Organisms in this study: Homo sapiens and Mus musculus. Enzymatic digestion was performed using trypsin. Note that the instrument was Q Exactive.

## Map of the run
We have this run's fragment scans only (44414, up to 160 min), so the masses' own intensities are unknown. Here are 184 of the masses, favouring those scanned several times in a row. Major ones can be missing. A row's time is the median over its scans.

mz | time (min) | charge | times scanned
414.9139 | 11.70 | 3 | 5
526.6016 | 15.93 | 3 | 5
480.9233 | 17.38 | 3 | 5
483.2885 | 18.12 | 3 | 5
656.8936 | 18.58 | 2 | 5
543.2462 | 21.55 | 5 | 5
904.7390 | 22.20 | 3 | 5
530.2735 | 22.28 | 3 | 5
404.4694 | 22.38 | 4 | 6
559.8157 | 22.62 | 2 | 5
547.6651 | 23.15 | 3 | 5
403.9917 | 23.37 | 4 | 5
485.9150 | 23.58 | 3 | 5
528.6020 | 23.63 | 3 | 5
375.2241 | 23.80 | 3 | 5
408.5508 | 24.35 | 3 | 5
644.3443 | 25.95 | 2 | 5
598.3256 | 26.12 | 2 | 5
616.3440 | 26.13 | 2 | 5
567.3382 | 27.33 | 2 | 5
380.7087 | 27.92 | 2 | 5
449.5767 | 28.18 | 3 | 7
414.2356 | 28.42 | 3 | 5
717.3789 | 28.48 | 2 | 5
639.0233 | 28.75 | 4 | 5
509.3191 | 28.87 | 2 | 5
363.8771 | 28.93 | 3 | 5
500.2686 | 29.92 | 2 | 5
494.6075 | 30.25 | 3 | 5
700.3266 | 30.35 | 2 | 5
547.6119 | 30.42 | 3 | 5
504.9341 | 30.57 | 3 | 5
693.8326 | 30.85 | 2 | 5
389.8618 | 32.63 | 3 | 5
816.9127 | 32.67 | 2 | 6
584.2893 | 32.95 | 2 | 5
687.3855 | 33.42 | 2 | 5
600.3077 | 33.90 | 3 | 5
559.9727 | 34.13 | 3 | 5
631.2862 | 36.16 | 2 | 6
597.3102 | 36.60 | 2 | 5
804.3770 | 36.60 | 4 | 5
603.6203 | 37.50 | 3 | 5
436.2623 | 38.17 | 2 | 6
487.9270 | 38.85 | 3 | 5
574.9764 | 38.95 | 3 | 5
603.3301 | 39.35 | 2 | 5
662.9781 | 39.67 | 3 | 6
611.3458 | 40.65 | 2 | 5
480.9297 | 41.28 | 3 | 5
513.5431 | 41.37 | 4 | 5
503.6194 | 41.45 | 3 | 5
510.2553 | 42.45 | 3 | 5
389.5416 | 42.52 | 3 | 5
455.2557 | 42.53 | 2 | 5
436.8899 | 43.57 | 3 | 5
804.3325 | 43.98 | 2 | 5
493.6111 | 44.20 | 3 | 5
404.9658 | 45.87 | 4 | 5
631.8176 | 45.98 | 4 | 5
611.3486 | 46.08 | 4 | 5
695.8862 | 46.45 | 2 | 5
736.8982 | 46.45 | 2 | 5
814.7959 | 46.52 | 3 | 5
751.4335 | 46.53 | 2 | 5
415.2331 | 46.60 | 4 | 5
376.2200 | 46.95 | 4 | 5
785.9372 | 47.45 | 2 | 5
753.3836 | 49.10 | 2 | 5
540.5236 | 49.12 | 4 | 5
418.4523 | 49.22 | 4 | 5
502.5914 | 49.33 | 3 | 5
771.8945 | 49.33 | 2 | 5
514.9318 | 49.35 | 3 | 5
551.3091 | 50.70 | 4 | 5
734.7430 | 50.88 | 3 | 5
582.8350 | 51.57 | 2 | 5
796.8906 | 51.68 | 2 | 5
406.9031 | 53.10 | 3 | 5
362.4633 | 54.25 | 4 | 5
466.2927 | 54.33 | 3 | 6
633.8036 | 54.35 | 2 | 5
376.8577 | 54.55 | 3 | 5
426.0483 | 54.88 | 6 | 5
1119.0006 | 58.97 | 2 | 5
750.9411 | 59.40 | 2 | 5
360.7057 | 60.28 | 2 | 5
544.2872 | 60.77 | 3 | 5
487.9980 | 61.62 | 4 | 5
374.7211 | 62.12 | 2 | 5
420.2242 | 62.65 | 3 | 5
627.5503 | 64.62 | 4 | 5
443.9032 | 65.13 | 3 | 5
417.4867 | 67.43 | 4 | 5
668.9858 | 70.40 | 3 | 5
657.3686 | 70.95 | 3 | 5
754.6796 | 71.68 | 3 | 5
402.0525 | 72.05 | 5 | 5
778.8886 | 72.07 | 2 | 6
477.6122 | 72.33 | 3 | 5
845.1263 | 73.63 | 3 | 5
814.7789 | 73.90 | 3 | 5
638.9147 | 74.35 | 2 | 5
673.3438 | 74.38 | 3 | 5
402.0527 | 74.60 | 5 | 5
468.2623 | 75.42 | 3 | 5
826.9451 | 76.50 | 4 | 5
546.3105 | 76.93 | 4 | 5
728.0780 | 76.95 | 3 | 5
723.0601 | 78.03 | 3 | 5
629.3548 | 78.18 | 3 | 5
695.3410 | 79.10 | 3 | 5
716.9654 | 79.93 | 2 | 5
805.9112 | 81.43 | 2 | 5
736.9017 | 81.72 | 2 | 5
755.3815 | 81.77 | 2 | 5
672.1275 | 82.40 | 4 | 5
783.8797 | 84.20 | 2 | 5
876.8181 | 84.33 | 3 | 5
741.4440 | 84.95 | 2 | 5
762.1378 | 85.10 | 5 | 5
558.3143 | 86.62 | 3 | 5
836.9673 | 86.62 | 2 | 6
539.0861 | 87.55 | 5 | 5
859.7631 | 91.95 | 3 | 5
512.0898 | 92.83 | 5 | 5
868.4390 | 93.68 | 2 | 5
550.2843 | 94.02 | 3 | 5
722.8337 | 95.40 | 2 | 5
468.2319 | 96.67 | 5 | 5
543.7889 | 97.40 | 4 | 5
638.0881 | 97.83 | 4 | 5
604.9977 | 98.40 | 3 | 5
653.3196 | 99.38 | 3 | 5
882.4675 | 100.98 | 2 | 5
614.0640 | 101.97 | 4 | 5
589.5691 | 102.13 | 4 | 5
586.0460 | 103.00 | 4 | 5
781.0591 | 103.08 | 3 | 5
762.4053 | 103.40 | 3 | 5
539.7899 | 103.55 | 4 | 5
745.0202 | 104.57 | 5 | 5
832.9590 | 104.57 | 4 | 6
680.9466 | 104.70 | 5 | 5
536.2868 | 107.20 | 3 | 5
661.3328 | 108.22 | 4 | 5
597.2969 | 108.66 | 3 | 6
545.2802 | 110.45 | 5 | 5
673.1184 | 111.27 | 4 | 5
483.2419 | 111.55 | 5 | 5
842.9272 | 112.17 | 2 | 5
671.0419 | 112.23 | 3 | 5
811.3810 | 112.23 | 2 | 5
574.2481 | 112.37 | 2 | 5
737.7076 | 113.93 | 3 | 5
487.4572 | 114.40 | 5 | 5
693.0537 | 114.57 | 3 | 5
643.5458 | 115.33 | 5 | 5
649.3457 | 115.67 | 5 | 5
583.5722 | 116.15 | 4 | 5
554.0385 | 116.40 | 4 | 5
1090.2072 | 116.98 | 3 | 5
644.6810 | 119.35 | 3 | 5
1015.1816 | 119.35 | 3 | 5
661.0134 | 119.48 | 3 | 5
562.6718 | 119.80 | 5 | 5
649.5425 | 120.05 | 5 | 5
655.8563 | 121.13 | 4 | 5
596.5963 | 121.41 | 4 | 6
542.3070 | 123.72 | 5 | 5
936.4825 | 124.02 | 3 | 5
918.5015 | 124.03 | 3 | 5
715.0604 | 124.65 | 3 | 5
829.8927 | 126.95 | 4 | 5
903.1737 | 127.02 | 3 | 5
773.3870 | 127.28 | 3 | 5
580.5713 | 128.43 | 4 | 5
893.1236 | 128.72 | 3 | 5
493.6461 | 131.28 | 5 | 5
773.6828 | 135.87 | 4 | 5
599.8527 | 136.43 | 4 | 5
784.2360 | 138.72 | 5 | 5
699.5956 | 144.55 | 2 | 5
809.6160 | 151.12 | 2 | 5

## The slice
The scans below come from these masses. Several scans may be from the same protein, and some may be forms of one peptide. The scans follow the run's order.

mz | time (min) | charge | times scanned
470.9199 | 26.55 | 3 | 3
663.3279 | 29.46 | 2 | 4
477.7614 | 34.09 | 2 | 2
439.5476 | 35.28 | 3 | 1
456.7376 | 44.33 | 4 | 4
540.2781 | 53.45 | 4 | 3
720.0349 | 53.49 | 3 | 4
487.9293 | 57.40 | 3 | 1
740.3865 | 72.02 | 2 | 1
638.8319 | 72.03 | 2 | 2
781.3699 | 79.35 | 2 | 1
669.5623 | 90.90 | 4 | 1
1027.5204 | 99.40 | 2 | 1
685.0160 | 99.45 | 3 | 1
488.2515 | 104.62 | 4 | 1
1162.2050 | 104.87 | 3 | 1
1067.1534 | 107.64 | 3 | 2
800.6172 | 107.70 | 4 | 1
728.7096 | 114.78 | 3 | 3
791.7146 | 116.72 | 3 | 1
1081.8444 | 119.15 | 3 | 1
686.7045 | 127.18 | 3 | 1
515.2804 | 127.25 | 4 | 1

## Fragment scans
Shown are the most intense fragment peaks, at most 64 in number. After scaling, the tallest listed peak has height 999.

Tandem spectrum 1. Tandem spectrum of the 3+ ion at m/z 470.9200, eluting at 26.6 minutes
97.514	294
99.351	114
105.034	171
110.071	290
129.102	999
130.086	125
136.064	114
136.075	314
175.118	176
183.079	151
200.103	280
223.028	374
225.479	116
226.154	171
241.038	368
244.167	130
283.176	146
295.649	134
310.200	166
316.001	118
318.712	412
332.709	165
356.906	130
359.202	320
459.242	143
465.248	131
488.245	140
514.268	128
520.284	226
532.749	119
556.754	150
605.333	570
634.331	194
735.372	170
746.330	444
Marked peaks: none made
Hits: no reliable match

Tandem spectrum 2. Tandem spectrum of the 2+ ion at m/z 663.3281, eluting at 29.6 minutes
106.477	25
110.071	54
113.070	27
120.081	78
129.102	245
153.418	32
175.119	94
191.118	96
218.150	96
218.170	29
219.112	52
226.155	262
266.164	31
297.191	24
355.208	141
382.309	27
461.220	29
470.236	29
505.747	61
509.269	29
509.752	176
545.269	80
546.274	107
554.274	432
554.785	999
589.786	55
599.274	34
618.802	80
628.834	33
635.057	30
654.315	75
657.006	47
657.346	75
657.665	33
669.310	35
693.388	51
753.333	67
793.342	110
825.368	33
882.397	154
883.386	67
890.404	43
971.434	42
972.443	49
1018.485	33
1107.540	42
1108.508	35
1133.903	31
Marked peaks: imm H at 110.071, imm F at 120.081, a2 at 191.118, y2 at 218.150, b2 at 219.112, int. APK at 297.191, y3 at 355.208, y4 at 470.236, y9^2 at 505.747, int. PKGPE at 509.269, y10-18^2 at 545.269, y10^2 at 554.274, y11^2 at 589.786, y5 at 599.274, b11^2 at 618.802, precursor-18^2 at 654.315, y7 at 825.368, y8 at 882.397, b9 at 971.434, b9+i at 972.443, y10 at 1107.540, b10 at 1108.508
Hits: {"FAPKGPEEDHKA": "99%"}
From: Ubiquinol-cytochrome c reductase complex assembly factor 2 (UQCC2, Q9BRT2)

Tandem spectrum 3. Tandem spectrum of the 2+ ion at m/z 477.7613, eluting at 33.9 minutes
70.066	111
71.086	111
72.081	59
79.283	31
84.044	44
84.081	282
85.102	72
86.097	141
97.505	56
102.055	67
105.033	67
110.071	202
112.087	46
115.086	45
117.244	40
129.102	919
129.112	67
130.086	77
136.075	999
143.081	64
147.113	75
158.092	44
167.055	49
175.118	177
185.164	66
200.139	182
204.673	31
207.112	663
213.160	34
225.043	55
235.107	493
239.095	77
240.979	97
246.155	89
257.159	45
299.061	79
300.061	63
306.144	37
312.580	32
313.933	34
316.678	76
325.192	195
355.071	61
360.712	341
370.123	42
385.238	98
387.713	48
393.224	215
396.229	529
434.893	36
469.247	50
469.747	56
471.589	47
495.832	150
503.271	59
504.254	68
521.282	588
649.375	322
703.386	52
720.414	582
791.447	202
Marked peaks: imm Q-17 at 84.044, imm K-17 at 84.081, imm R-17 at 112.087, int. AA-28 at 115.086, imm R at 129.112, imm Y at 136.075, int. AA at 143.081, y1-17 at 158.092, y1 at 175.118, int. AK at 200.139, a2 at 207.112, b2 at 235.107, y2 at 246.155, int. KQ at 257.159, b3 at 306.144, y5-17^2 at 316.678, y5^2 at 325.192, y6^2 at 360.712, y7-17^2 at 387.713, y3 at 393.224, y7^2 at 396.229, precursor-17^2 at 469.247, precursor-17^2+i at 469.747, y4-18 at 503.271, y4-17 at 504.254, y4 at 521.282, y5 at 649.375, y6-17 at 703.386, y6 at 720.414, y7 at 791.447
Hits: {"YAAKQFAR": "99%"}
From: Large ribosomal subunit protein mL64 (GADD45GIP1, Q8TAE8)

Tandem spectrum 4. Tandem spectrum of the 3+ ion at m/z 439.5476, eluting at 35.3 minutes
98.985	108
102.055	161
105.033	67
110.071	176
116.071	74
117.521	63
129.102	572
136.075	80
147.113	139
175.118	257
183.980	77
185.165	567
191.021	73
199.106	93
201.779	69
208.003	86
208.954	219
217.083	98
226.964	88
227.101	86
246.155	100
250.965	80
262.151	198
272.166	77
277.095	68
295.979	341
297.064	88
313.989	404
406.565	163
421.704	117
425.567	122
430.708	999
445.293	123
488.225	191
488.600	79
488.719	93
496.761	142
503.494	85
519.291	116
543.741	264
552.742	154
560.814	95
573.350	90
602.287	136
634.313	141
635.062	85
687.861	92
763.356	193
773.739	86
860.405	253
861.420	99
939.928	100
Marked peaks: imm E at 102.055, y1 at 175.118, a2 at 185.165, int. PE-28 at 199.106, int. ES at 217.083, int. PE at 227.101, y2 at 262.151, y7-18^2 at 421.704, y7^2 at 430.708, y8^2 at 488.225, y4 at 519.291, y9-18^2 at 543.741, y9^2 at 552.742, y5 at 634.313, y6 at 763.356, y7 at 860.405
Hits: {"VIEDPEDKESR": "99%"}
From: tRNA (guanine(37)-N(1))-methyltransferase (TRMT5, Q32P41)

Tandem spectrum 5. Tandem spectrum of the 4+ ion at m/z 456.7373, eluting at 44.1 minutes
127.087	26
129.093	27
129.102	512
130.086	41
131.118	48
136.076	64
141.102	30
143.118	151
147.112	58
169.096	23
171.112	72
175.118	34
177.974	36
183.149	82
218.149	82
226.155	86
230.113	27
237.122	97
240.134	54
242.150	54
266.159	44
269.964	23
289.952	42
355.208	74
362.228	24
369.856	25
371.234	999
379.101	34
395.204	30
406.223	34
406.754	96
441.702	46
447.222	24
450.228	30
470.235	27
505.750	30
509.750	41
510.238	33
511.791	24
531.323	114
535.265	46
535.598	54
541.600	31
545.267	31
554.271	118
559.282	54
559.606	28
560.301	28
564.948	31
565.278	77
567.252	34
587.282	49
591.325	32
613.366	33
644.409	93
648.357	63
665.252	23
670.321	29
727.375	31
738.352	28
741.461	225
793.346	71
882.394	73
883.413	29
Relative to scan 2, this peptide measures about 498.28 Da heavier. Recurring here: scan 2's y2, y3, y4, y8, y9^2 and y10^2.
Marked peaks: y2 at 218.149, b2 at 242.150, y3 at 355.208, y10^3 at 369.856, y8^2 at 441.702, y4 at 470.235, y9^2 at 505.750, y10-18^2 at 545.267, y10^2 at 554.271, y13^2 at 727.375, y8 at 882.394
Hits: {"LQEKFAPKGPEEDHKA": "90%"}
From: Ubiquinol-cytochrome c reductase complex assembly factor 2 (UQCC2, Q9BRT2)

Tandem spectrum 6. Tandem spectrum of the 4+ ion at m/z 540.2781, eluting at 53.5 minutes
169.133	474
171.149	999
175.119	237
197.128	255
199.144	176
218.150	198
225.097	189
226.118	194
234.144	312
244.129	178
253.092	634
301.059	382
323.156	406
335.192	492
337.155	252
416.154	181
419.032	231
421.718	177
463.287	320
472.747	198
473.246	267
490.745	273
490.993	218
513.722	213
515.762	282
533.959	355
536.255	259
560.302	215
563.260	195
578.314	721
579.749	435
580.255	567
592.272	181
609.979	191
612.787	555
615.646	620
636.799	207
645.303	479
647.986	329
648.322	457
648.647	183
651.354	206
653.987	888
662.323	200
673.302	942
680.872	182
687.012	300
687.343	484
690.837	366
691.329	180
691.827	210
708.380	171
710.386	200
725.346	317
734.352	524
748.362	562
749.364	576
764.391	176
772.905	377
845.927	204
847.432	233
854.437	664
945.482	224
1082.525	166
Marked peaks: a2 at 171.149, b2 at 199.144, int. DH-28 at 225.097, b4^2 at 226.118, y2 at 234.144, int. DK at 244.129, int. DH at 253.092, y3 at 335.192, int. DHY at 416.154, y4 at 463.287, y17^4 at 490.745, y17^4+i at 490.993, y5-18 at 560.302, y5 at 578.314, b10^2 at 612.787, y16^3 at 615.646, y12^2 at 651.354, y17^3 at 653.987, b11^2 at 662.323, y18^3 at 687.012, y18^3+i at 687.343, b12^2 at 690.837, y13^2 at 708.380, b13-18^2 at 725.346, b13^2 at 734.352, y14-17^2 at 764.391, y14^2 at 772.905, y15-17^2 at 845.927, y15^2 at 854.437
Hits: {"VVDHYENPRNVGSLDKTSK": "99%"}
From: Iron-sulfur cluster assembly enzyme ISCU (ISCU, Q9H1K1)

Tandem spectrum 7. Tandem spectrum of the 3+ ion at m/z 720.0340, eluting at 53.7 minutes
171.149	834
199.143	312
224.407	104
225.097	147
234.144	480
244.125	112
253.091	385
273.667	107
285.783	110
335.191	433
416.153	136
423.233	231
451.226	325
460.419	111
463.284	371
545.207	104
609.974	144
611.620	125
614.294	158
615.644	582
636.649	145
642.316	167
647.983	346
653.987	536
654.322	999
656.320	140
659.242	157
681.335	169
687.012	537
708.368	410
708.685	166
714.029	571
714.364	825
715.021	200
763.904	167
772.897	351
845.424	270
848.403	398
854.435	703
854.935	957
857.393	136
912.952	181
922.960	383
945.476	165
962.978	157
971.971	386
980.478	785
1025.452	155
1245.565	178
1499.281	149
Same neutral mass as scan 6, at another charge and at about the same time. Recurring here: that scan's y2, y3, y4, y14^2, y15^2, y16^3, y17^3 and y18^3.
Marked peaks: a2 at 171.149, b2 at 199.143, int. DH-28 at 225.097, y2 at 234.144, int. DH at 253.091, y3 at 335.191, int. DHY at 416.153, a4 at 423.233, b4 at 451.226, y4 at 463.284, b5 at 614.294, y16^3 at 615.644, y17^3 at 653.987, y17^3+i at 654.322, y18^3 at 687.012, precursor-18^3 at 714.029, precursor-17^3 at 714.364, y14-18^2 at 763.904, y14^2 at 772.897, y15-18^2 at 845.424, b15^2 at 848.403, y15^2 at 854.435, y15^2+i at 854.935, y16^2 at 922.960, b17^2 at 962.978, y17-17^2 at 971.971, y17^2 at 980.478
Hits: {"VVDHYENPRNVGSLDKTSK": "90%"}
From: Iron-sulfur cluster assembly enzyme ISCU (ISCU, Q9H1K1)

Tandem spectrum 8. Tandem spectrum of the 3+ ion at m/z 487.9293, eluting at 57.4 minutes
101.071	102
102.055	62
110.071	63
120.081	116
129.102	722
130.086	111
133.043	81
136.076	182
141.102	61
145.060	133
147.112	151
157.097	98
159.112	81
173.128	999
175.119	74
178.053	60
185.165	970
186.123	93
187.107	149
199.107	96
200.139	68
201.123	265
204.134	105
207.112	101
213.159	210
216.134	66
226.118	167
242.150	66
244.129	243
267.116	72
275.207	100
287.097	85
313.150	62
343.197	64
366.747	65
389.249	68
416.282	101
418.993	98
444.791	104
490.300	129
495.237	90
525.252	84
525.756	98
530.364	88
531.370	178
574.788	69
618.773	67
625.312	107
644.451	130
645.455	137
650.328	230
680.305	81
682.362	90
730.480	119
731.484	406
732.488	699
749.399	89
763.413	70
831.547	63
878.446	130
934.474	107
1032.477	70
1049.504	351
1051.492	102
Marked peaks: y1-18 at 129.102, y1-17 at 130.086, imm C(cam) at 133.043, y1 at 147.112, a2 at 185.165, y2-18 at 186.123, y2-17 at 187.107, y2 at 204.134, b2 at 213.159, int. DGN at 287.097, y4 at 389.249, y5 at 490.300, y10^2 at 525.252, y10^2+i at 525.756, y11^2 at 574.788, y12^2 at 625.312, y6 at 650.328, y7 at 763.413, y9 at 934.474, y10-17 at 1032.477, y10 at 1049.504
Hits: {"VITVDGNIC[Carbamidomethyl]TGKGK": "99%"}
From: NADH dehydrogenase [ubiquinone] 1 alpha subcomplex subunit 10, mitochondrial (NDUFA10, O95299)

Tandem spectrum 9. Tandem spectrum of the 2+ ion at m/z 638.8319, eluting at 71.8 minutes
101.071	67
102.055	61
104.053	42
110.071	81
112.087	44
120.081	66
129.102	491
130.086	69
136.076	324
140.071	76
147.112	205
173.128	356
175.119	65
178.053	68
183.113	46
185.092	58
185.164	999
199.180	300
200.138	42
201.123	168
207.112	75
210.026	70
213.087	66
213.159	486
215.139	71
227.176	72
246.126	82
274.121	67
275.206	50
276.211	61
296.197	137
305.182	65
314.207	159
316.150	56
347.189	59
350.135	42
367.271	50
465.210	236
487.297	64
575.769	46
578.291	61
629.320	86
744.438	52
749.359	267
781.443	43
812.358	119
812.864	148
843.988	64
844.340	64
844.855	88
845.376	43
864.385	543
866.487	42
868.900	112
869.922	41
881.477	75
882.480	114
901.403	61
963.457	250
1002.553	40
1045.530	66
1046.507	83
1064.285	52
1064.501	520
Against scan 8, the neutral mass is about 185.12 Da lighter. Recurring here: that scan's b2 and y1. Shifted by that mass: that scan's y5 to 305.182 (y3 here), y6 to 465.210 (y4 here), y7 to 578.291 (y5 here), y9 to 749.359 (y7 here), y10 to 864.385 (y8 here).
Marked peaks: y1-18 at 129.102, y1-17 at 130.086, y1 at 147.112, int. TV-28 at 173.128, int. TV-18 at 183.113, a2 at 185.164, int. TV at 201.123, b2 at 213.159, int. IT at 215.139, int. IC[Carbamidomethyl]-28 at 246.126, int. IC[Carbamidomethyl] at 274.121, b3-18 at 296.197, y3 at 305.182, b3 at 314.207, int. TVD at 316.150, y4 at 465.210, y5 at 578.291, y7 at 749.359, y8 at 864.385, y9 at 963.457, y10 at 1064.501
Hits: {"VITVDGNIC[Carbamidomethyl]TGK": "99%"}
From: NADH dehydrogenase [ubiquinone] 1 alpha subcomplex subunit 10, mitochondrial (NDUFA10, O95299)

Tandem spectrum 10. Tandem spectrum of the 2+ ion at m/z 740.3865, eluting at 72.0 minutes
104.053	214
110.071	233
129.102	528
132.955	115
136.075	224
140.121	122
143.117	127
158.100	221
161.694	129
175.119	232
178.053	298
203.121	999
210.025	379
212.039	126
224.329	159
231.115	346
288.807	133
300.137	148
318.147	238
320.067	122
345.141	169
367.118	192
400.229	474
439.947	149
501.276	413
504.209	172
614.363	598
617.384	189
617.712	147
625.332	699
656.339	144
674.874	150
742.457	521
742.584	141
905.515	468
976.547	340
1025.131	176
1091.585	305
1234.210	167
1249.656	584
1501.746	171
Marked peaks: imm M at 104.053, imm Y at 136.075, y1 at 175.119, a2 at 203.121, b2 at 231.115, b3-18 at 300.137, b3 at 318.147, int. SADA at 345.141, y4 at 400.229, y5 at 501.276, b5 at 504.209, y6 at 614.363, y12^2 at 625.332, y13^2 at 674.874, y7 at 742.457, y8 at 905.515, y9 at 976.547, y10 at 1091.585, y12 at 1249.656
Hits: {"MVSADAYKITPGAR": "99%"}
From: 2',3'-cyclic-nucleotide 3'-phosphodiesterase (CNP, P09543)

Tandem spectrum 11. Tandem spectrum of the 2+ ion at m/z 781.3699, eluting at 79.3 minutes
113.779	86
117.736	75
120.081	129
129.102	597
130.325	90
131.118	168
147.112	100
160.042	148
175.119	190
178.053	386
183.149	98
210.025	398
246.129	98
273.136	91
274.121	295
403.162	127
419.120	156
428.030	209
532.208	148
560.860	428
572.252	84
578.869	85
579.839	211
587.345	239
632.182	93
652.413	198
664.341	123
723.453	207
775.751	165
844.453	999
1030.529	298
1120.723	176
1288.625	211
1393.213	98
Marked peaks: y1 at 175.119, a2 at 246.129, b2 at 274.121, b3 at 403.162, int. C[Carbamidomethyl]EE at 419.120, b4 at 532.208, y7 at 844.453, y8 at 1030.529, y10 at 1288.625
Hits: {"LC[Carbamidomethyl]EEWPVDETKR": "90%"}
From: Ubiquinol-cytochrome c reductase complex assembly factor 2 (UQCC2, Q9BRT2)

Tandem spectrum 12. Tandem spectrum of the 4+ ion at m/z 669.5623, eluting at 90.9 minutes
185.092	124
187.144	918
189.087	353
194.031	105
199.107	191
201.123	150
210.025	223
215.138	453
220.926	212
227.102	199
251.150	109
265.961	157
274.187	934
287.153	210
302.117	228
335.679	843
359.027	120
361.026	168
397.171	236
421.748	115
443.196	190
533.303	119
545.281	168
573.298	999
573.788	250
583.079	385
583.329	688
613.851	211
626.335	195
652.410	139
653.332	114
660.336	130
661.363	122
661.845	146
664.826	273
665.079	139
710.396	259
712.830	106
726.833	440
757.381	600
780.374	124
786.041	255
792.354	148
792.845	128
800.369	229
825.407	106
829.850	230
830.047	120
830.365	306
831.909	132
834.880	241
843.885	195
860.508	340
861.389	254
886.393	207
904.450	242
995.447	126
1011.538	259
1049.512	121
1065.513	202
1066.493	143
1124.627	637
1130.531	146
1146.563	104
Marked peaks: b2 at 189.087, y2 at 274.187, y5^2 at 287.153, b3-18 at 302.117, y6^2 at 335.679, int. PPSD at 397.171, y5 at 573.298, y10^2 at 573.788, y7 at 757.381, y20^3 at 786.041, b14^2 at 829.850, b15^2 at 886.393, y8 at 904.450, y18^2 at 1065.513
Hits: {"STMPETETHERETELFSPPSDVR": "90%"}
From: tRNA (guanine(37)-N(1))-methyltransferase (TRMT5, Q32P41)

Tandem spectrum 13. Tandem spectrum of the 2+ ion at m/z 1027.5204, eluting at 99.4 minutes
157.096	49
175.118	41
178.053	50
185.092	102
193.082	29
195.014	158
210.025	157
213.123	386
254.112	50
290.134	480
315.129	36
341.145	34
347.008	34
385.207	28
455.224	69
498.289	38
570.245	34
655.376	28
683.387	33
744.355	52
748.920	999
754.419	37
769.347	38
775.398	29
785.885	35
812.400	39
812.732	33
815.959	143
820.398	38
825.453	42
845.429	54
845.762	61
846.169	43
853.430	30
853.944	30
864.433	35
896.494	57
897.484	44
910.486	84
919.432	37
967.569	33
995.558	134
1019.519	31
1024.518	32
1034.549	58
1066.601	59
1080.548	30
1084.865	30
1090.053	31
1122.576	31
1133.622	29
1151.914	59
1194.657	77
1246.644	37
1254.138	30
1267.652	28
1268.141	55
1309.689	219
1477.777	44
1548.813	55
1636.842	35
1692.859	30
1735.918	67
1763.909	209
Marked peaks: y2 at 193.082, y3 at 290.134, int. AQD at 315.129, int. QDP at 341.145, int. PAASGA at 455.224, b11^2 at 498.289, b7 at 683.387, y9 at 744.355, b8 at 754.419, b9 at 825.453, b10 at 896.494, a11 at 967.569, b11 at 995.558, b12 at 1066.601, b13 at 1194.657, b14 at 1309.689, b16 at 1477.777, b17 at 1548.813, b19 at 1692.859, a20 at 1735.918, b20 at 1763.909
Hits: {"EARAAALAAAVAQDPAASGAPSS with an M+1 precursor": "99%"}
From: Large ribosomal subunit protein mL64 (GADD45GIP1, Q8TAE8)

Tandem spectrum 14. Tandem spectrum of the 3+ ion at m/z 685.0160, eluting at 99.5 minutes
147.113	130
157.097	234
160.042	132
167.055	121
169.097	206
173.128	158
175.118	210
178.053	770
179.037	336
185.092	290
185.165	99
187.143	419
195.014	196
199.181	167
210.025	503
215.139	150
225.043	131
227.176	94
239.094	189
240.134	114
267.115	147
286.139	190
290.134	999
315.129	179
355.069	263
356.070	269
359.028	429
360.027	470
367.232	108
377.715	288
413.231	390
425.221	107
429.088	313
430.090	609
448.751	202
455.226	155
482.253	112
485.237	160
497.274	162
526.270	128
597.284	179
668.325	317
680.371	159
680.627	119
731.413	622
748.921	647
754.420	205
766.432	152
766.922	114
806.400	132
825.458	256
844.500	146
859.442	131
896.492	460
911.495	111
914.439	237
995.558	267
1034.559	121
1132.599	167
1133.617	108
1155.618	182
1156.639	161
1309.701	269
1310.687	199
Marked peaks: int. PAA at 240.134, y3 at 290.134, int. AQD at 315.129, b8^2 at 377.715, b9^2 at 413.231, b10^2 at 448.751, int. PAASGA at 455.226, b8 at 754.420, b9 at 825.458, b10 at 896.492, b11 at 995.558
Hits: {"EARAAALAAAVAQDPAASGAPSS": "90%"}
From: Large ribosomal subunit protein mL64 (GADD45GIP1, Q8TAE8)

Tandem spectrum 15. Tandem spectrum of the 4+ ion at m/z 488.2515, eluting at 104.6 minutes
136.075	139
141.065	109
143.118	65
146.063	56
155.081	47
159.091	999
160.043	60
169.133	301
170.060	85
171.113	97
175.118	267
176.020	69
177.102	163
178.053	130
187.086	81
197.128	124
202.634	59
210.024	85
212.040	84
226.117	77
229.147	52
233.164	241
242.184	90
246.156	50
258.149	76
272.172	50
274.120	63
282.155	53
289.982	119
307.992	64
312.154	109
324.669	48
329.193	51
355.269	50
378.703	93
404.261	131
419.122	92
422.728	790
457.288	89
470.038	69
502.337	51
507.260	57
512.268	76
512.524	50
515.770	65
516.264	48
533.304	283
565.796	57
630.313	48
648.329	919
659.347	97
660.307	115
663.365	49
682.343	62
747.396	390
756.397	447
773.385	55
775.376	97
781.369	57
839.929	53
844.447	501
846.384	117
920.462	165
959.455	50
Marked peaks: imm W at 159.091, int. PV-28 at 169.133, y1 at 175.118, int. PV at 197.128, y3^2 at 202.634, a2 at 233.164, int. LK at 242.184, y4-18^2 at 258.149, int. LC[Carbamidomethyl] at 274.120, y7^3 at 282.155, int. PVD at 312.154, y5^2 at 324.669, int. LKL at 355.269, y3 at 404.261, int. C[Carbamidomethyl]EE at 419.122, y7^2 at 422.728, b4 at 502.337, y8-17^2 at 507.260, y8^2 at 515.770, y4 at 533.304, y5-18 at 630.313, y5 at 648.329, y6 at 747.396, y12^2 at 781.369, y7 at 844.447
Hits: {"FLKLC[Carbamidomethyl]EEWPVDETKR": "99%"}
From: Ubiquinol-cytochrome c reductase complex assembly factor 2 (UQCC2, Q9BRT2)

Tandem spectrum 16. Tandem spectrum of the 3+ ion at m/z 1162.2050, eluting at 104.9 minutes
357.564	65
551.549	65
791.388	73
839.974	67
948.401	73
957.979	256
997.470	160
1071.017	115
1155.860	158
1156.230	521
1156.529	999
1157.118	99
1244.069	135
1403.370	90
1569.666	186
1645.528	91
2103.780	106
Marked peaks: b17^2 at 957.979, y8 at 997.470, b19^2 at 1071.017, precursor-18^3 at 1155.860, b22^2 at 1244.069, y13 at 1569.666
Hits: {"QRVAQAFREGENTQVAEPEAC[Carbamidomethyl]DQMYESLAR with an M+1 precursor": "60%", "anything else": "40%"}
From: Ubiquinol-cytochrome c reductase complex assembly factor 2 (UQCC2, Q9BRT2), if the peptide is right

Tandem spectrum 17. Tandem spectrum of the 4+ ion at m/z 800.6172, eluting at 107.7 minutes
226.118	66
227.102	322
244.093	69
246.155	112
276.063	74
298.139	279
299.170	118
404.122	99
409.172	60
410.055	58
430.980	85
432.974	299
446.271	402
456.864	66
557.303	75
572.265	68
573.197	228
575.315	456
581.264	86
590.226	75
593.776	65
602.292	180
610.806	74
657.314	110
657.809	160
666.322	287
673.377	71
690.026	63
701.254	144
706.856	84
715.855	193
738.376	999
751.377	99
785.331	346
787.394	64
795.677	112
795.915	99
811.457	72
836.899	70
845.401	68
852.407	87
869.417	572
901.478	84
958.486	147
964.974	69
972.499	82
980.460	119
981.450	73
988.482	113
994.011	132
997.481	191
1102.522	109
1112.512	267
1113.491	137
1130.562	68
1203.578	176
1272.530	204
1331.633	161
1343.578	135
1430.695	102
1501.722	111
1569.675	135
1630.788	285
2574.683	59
Marked peaks: int. EP at 227.102, int. EN at 244.093, y2 at 246.155, int. C[Carbamidomethyl]D at 276.063, int. AEP at 298.139, b3 at 299.170, int. C[Carbamidomethyl]DQ at 404.122, y4 at 446.271, y5-18 at 557.303, int. PEAC[Carbamidomethyl]D at 573.197, y5 at 575.315, b11-17^2 at 593.776, b11^2 at 602.292, b12-18^2 at 657.314, b12-17^2 at 657.809, b12^2 at 666.322, b6 at 673.377, int. PEAC[Carbamidomethyl]DQ at 701.254, b13-18^2 at 706.856, b13^2 at 715.855, y6 at 738.376, b14^2 at 751.377, y13^2 at 785.331, y7-17 at 852.407, y7 at 869.417, y8-17 at 980.460, b9 at 988.482, y8 at 997.481, b10 at 1102.522, y9 at 1112.512, b11 at 1203.578, y10 at 1272.530, b12 at 1331.633, y11 at 1343.578, b13 at 1430.695, b14 at 1501.722, y13 at 1569.675, b15 at 1630.788
Hits: {"VAQAFREGENTQVAEPEAC[Carbamidomethyl]DQMYESLAR": "99%"}
From: Ubiquinol-cytochrome c reductase complex assembly factor 2 (UQCC2, Q9BRT2)

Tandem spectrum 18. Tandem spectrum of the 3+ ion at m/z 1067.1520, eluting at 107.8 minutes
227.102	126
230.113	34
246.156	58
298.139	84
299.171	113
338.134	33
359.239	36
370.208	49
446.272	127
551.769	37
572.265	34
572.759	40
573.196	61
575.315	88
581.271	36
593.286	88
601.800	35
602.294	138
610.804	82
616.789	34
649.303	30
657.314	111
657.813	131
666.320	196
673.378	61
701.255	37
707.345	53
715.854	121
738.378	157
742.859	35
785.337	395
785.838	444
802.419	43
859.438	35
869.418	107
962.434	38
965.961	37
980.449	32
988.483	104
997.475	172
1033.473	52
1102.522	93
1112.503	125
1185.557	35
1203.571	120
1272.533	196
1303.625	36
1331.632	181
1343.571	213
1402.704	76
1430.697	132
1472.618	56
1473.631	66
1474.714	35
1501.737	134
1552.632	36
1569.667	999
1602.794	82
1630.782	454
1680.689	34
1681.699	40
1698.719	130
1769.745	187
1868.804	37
The same neutral mass as scan 17, at another charge and at about the same time. Shared peaks include that scan's y6, y7, y8, y9, y10, y11, y13 and y13^2.
Marked peaks: int. EP at 227.102, int. TQ at 230.113, y2 at 246.156, int. AEP at 298.139, b3 at 299.171, y3 at 359.239, b4 at 370.208, y4 at 446.272, b10^2 at 551.769, int. PEAC[Carbamidomethyl]D at 573.196, y5 at 575.315, b11-18^2 at 593.286, b11^2 at 602.294, b12-18^2 at 657.314, b12-17^2 at 657.813, b12^2 at 666.320, b6 at 673.378, int. PEAC[Carbamidomethyl]DQ at 701.255, b13-17^2 at 707.345, b13^2 at 715.854, y6 at 738.378, b14-17^2 at 742.859, y13^2 at 785.337, y13^2+i at 785.838, b7 at 802.419, b8 at 859.438, y7 at 869.418, y8-17 at 980.449, b9 at 988.483, y8 at 997.475, b10 at 1102.522, y9 at 1112.503, b11-18 at 1185.557, b11 at 1203.571, y10 at 1272.533, b12 at 1331.632, y11 at 1343.571, a13 at 1402.704, b13 at 1430.697, y12 at 1472.618, y12+i at 1473.631, b14 at 1501.737, y13-17 at 1552.632, y13 at 1569.667, a15 at 1602.794, b15 at 1630.782, y14-18 at 1680.689, y14-18+i at 1681.699, y14 at 1698.719, y15 at 1769.745, y16 at 1868.804
Hits: {"VAQAFREGENTQVAEPEAC[Carbamidomethyl]DQMYESLAR": "99%"}
From: Ubiquinol-cytochrome c reductase complex assembly factor 2 (UQCC2, Q9BRT2)

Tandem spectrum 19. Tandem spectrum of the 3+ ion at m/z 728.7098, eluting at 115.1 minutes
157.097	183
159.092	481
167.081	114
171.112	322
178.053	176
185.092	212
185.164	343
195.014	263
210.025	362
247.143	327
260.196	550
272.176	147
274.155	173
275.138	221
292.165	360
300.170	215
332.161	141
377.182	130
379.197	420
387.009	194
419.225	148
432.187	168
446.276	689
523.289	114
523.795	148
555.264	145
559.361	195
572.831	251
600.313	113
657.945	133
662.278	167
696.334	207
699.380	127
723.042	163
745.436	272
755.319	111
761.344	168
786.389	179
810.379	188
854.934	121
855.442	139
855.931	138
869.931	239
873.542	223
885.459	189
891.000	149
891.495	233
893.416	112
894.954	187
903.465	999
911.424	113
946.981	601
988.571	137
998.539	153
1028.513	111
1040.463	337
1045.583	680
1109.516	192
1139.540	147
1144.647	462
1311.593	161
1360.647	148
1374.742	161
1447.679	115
Marked peaks: int. VG at 157.097, imm W at 159.092, int. SP-18 at 167.081, int. SP at 185.092, y2 at 260.196, int. WI-28 at 272.176, b2-18 at 274.155, b2-17 at 275.138, b2 at 292.165, int. WI at 300.170, b3 at 379.197, int. PGYN at 432.187, y3 at 446.276, y8^2 at 523.289, y8^2+i at 523.795, y4 at 559.361, y9^2 at 572.831, int. PGYNTE at 662.278, b6 at 696.334, precursor-17^3 at 723.042, y5 at 745.436, b7 at 810.379, y14^2 at 854.934, y14^2+i at 855.442, b15^2 at 869.931, y6 at 873.542, b8-18 at 893.416, y15-17^2 at 894.954, y15^2 at 903.465, b8 at 911.424, y16^2 at 946.981, y7 at 988.571, y17^2 at 1028.513, b9 at 1040.463, y8 at 1045.583, b10 at 1139.540, y9 at 1144.647, b12 at 1311.593, y11 at 1374.742
Hits: {"KYSPGYNTEVGDKWIWLK": "99%"}
From: NADH dehydrogenase [ubiquinone] 1 alpha subcomplex subunit 10, mitochondrial (NDUFA10, O95299)

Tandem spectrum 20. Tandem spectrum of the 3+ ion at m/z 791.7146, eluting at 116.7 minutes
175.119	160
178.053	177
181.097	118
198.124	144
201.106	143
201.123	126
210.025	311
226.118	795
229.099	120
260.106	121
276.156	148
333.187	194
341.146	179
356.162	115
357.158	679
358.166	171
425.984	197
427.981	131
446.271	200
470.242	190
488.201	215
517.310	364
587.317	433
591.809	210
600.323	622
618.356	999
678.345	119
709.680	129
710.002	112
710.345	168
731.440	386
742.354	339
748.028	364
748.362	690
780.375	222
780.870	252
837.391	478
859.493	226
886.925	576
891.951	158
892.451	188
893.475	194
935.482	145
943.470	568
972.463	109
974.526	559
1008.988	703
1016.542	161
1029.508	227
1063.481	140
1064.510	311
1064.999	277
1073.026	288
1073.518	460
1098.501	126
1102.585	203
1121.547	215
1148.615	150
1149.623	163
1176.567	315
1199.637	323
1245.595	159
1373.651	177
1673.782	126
Marked peaks: a2 at 201.106, b2 at 229.099, y2 at 276.156, b3 at 357.158, int. PQMI at 470.242, b4 at 488.201, y17^3 at 748.028, y17^3+i at 748.362, y11^2 at 780.375, y11^2+i at 780.870, y12^2 at 837.391, y13^2 at 886.925, y14^2 at 943.470, y7-17 at 972.463, y15^2 at 1008.988, y16-17^2 at 1064.510, y16^2 at 1073.026, y16^2+i at 1073.518, y17^2 at 1121.547, y9 at 1245.595, y10 at 1373.651, y12 at 1673.782
Hits: {"MPQMIVNWQQQQRENWEK": "99%"}
From: Large ribosomal subunit protein mL64 (GADD45GIP1, Q8TAE8)

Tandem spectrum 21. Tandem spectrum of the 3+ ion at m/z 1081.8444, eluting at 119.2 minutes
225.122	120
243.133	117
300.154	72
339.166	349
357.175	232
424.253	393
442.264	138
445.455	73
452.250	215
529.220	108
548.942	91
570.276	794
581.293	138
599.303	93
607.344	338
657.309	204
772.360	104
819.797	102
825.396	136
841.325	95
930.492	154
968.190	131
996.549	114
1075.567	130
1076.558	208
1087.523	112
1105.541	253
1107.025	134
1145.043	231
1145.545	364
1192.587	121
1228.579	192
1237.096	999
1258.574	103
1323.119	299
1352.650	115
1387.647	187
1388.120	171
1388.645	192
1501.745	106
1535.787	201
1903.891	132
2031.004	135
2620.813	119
Marked peaks: b2-18 at 225.122, b2 at 243.133, b3 at 300.154, b4-18 at 339.166, b4 at 357.175, b5-18 at 452.250, y5 at 570.276, b6-18 at 581.293, b6 at 599.303, y6 at 657.309, y10-18 at 1087.523, y10 at 1105.541, y21^2 at 1145.043, y21^2+i at 1145.545, y11 at 1192.587, y23-17^2 at 1228.579, y23^2 at 1237.096, y25^2 at 1323.119, y26^2 at 1387.647, y14-18 at 1501.745
Hits: {"ELGGLEGDPSPEEDEGIQKASPLTHSPPDEL": "90%"}
From: Protein canopy homolog 3 (CNPY3, Q9BT09)

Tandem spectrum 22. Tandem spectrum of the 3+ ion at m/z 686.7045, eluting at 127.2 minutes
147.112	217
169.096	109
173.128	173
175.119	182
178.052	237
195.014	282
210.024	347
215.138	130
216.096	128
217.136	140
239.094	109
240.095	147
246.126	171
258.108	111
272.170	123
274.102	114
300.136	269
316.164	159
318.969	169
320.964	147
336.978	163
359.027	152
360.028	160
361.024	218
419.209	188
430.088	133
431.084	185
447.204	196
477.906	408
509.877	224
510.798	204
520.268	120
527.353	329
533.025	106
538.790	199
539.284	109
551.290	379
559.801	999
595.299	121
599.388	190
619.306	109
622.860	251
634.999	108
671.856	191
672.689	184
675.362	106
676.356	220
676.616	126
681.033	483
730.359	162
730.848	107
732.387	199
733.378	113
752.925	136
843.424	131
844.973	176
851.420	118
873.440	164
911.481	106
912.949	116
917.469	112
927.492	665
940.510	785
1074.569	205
Marked peaks: y1 at 175.119, y2 at 272.170, b9-17^2 at 551.290, b9^2 at 559.801, y5 at 599.388, precursor-17^3 at 681.033, b12^2 at 730.359, y15^2 at 873.440, y8 at 940.510
Hits: {"RRPGPRWPDPEDLLTPR": "90%"}
From: Large ribosomal subunit protein mL64 (GADD45GIP1, Q8TAE8)

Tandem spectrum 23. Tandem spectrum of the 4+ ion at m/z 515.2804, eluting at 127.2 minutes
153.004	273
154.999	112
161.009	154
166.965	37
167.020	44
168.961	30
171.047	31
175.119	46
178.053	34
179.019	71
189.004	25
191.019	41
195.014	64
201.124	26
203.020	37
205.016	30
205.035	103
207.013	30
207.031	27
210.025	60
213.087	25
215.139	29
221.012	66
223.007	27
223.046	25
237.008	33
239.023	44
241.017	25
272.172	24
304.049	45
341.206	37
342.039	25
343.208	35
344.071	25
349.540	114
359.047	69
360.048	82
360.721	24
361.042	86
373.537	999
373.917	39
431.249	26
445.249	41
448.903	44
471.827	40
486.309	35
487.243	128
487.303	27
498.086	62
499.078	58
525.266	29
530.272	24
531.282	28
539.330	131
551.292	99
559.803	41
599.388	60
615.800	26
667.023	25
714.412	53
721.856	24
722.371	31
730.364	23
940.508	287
Same neutral mass as scan 22, in a different charge state and at about the same time. Recurring here: scan 22's b9^2, b12^2, y1, y2, y5 and y8.
Marked peaks: y1 at 175.119, int. PD at 213.087, int. LT at 215.139, y2 at 272.172, b6^2 at 360.721, b9^3 at 373.537, b7-17^2 at 445.249, b11^3 at 448.903, y4 at 486.309, b12^3 at 487.243, y13^3 at 531.282, b9-17^2 at 551.292, b9^2 at 559.803, y5 at 599.388, y6 at 714.412, b12-17^2 at 721.856, b12^2 at 730.364, y8 at 940.508
Hits: {"RRPGPRWPDPEDLLTPR": "99%"}
From: Large ribosomal subunit protein mL64 (GADD45GIP1, Q8TAE8)

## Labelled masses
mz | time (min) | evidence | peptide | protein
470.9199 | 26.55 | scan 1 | unknown | -
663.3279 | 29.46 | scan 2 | FAPKGPEEDHKA | UQCC2
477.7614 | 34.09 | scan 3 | YAAKQFAR | GADD45GIP1
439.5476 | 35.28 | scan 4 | VIEDPEDKESR | TRMT5
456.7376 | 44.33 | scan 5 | LQEKFAPKGPEEDHKA | UQCC2
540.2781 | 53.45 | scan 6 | VVDHYENPRNVGSLDKTSK | ISCU
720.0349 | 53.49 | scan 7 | VVDHYENPRNVGSLDKTSK | ISCU
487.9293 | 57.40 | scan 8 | VITVDGNIC[Carbamidomethyl]TGKGK | NDUFA10
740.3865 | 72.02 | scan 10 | MVSADAYKITPGAR | CNP
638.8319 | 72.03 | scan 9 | VITVDGNIC[Carbamidomethyl]TGK | NDUFA10
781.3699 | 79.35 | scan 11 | LC[Carbamidomethyl]EEWPVDETKR | UQCC2
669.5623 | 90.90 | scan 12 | STMPETETHERETELFSPPSDVR | TRMT5
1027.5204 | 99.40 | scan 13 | EARAAALAAAVAQDPAASGAPSS with an M+1 precursor | GADD45GIP1
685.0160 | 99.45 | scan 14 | EARAAALAAAVAQDPAASGAPSS | GADD45GIP1
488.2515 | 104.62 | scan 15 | FLKLC[Carbamidomethyl]EEWPVDETKR | UQCC2
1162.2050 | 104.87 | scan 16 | QRVAQAFREGENTQVAEPEAC[Carbamidomethyl]DQMYESLAR with an M+1 precursor (uncertain) | UQCC2, if the peptide is right
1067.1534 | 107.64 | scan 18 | VAQAFREGENTQVAEPEAC[Carbamidomethyl]DQMYESLAR | UQCC2
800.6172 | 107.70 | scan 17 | VAQAFREGENTQVAEPEAC[Carbamidomethyl]DQMYESLAR | UQCC2
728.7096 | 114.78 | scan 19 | KYSPGYNTEVGDKWIWLK | NDUFA10
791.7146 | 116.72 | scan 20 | MPQMIVNWQQQQRENWEK | GADD45GIP1
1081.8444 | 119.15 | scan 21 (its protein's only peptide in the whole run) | ELGGLEGDPSPEEDEGIQKASPLTHSPPDEL | CNPY3 (rests on one peptide)
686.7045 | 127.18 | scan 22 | RRPGPRWPDPEDLLTPR | GADD45GIP1
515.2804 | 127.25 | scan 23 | RRPGPRWPDPEDLLTPR | GADD45GIP1

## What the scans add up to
- Scans 2, 5, 11, 15, 17 and 18: 5 peptides of Ubiquinol-cytochrome c reductase complex assembly factor 2 (UQCC2, Q9BRT2). These scans cover residues 9-23, 35-62 and 111-126 of its 126 residues. Scan 16 may belong here too.
- Scans 3, 13, 14, 20, 22 and 23: 4 peptides of Large ribosomal subunit protein mL64 (GADD45GIP1, Q8TAE8). These scans cover residues 33-49, 56-63, 128-145 and 200-222 of its 222 residues.
- Scans 4 and 12: 2 peptides of tRNA (guanine(37)-N(1))-methyltransferase (TRMT5, Q32P41). These scans cover residues 58-80 and 126-136 of its 509 residues.
- Scans 8, 9 and 19: 3 peptides of NADH dehydrogenase [ubiquinone] 1 alpha subcomplex subunit 10, mitochondrial (NDUFA10, O95299). These scans cover residues 59-72 and 338-355 of its 355 residues.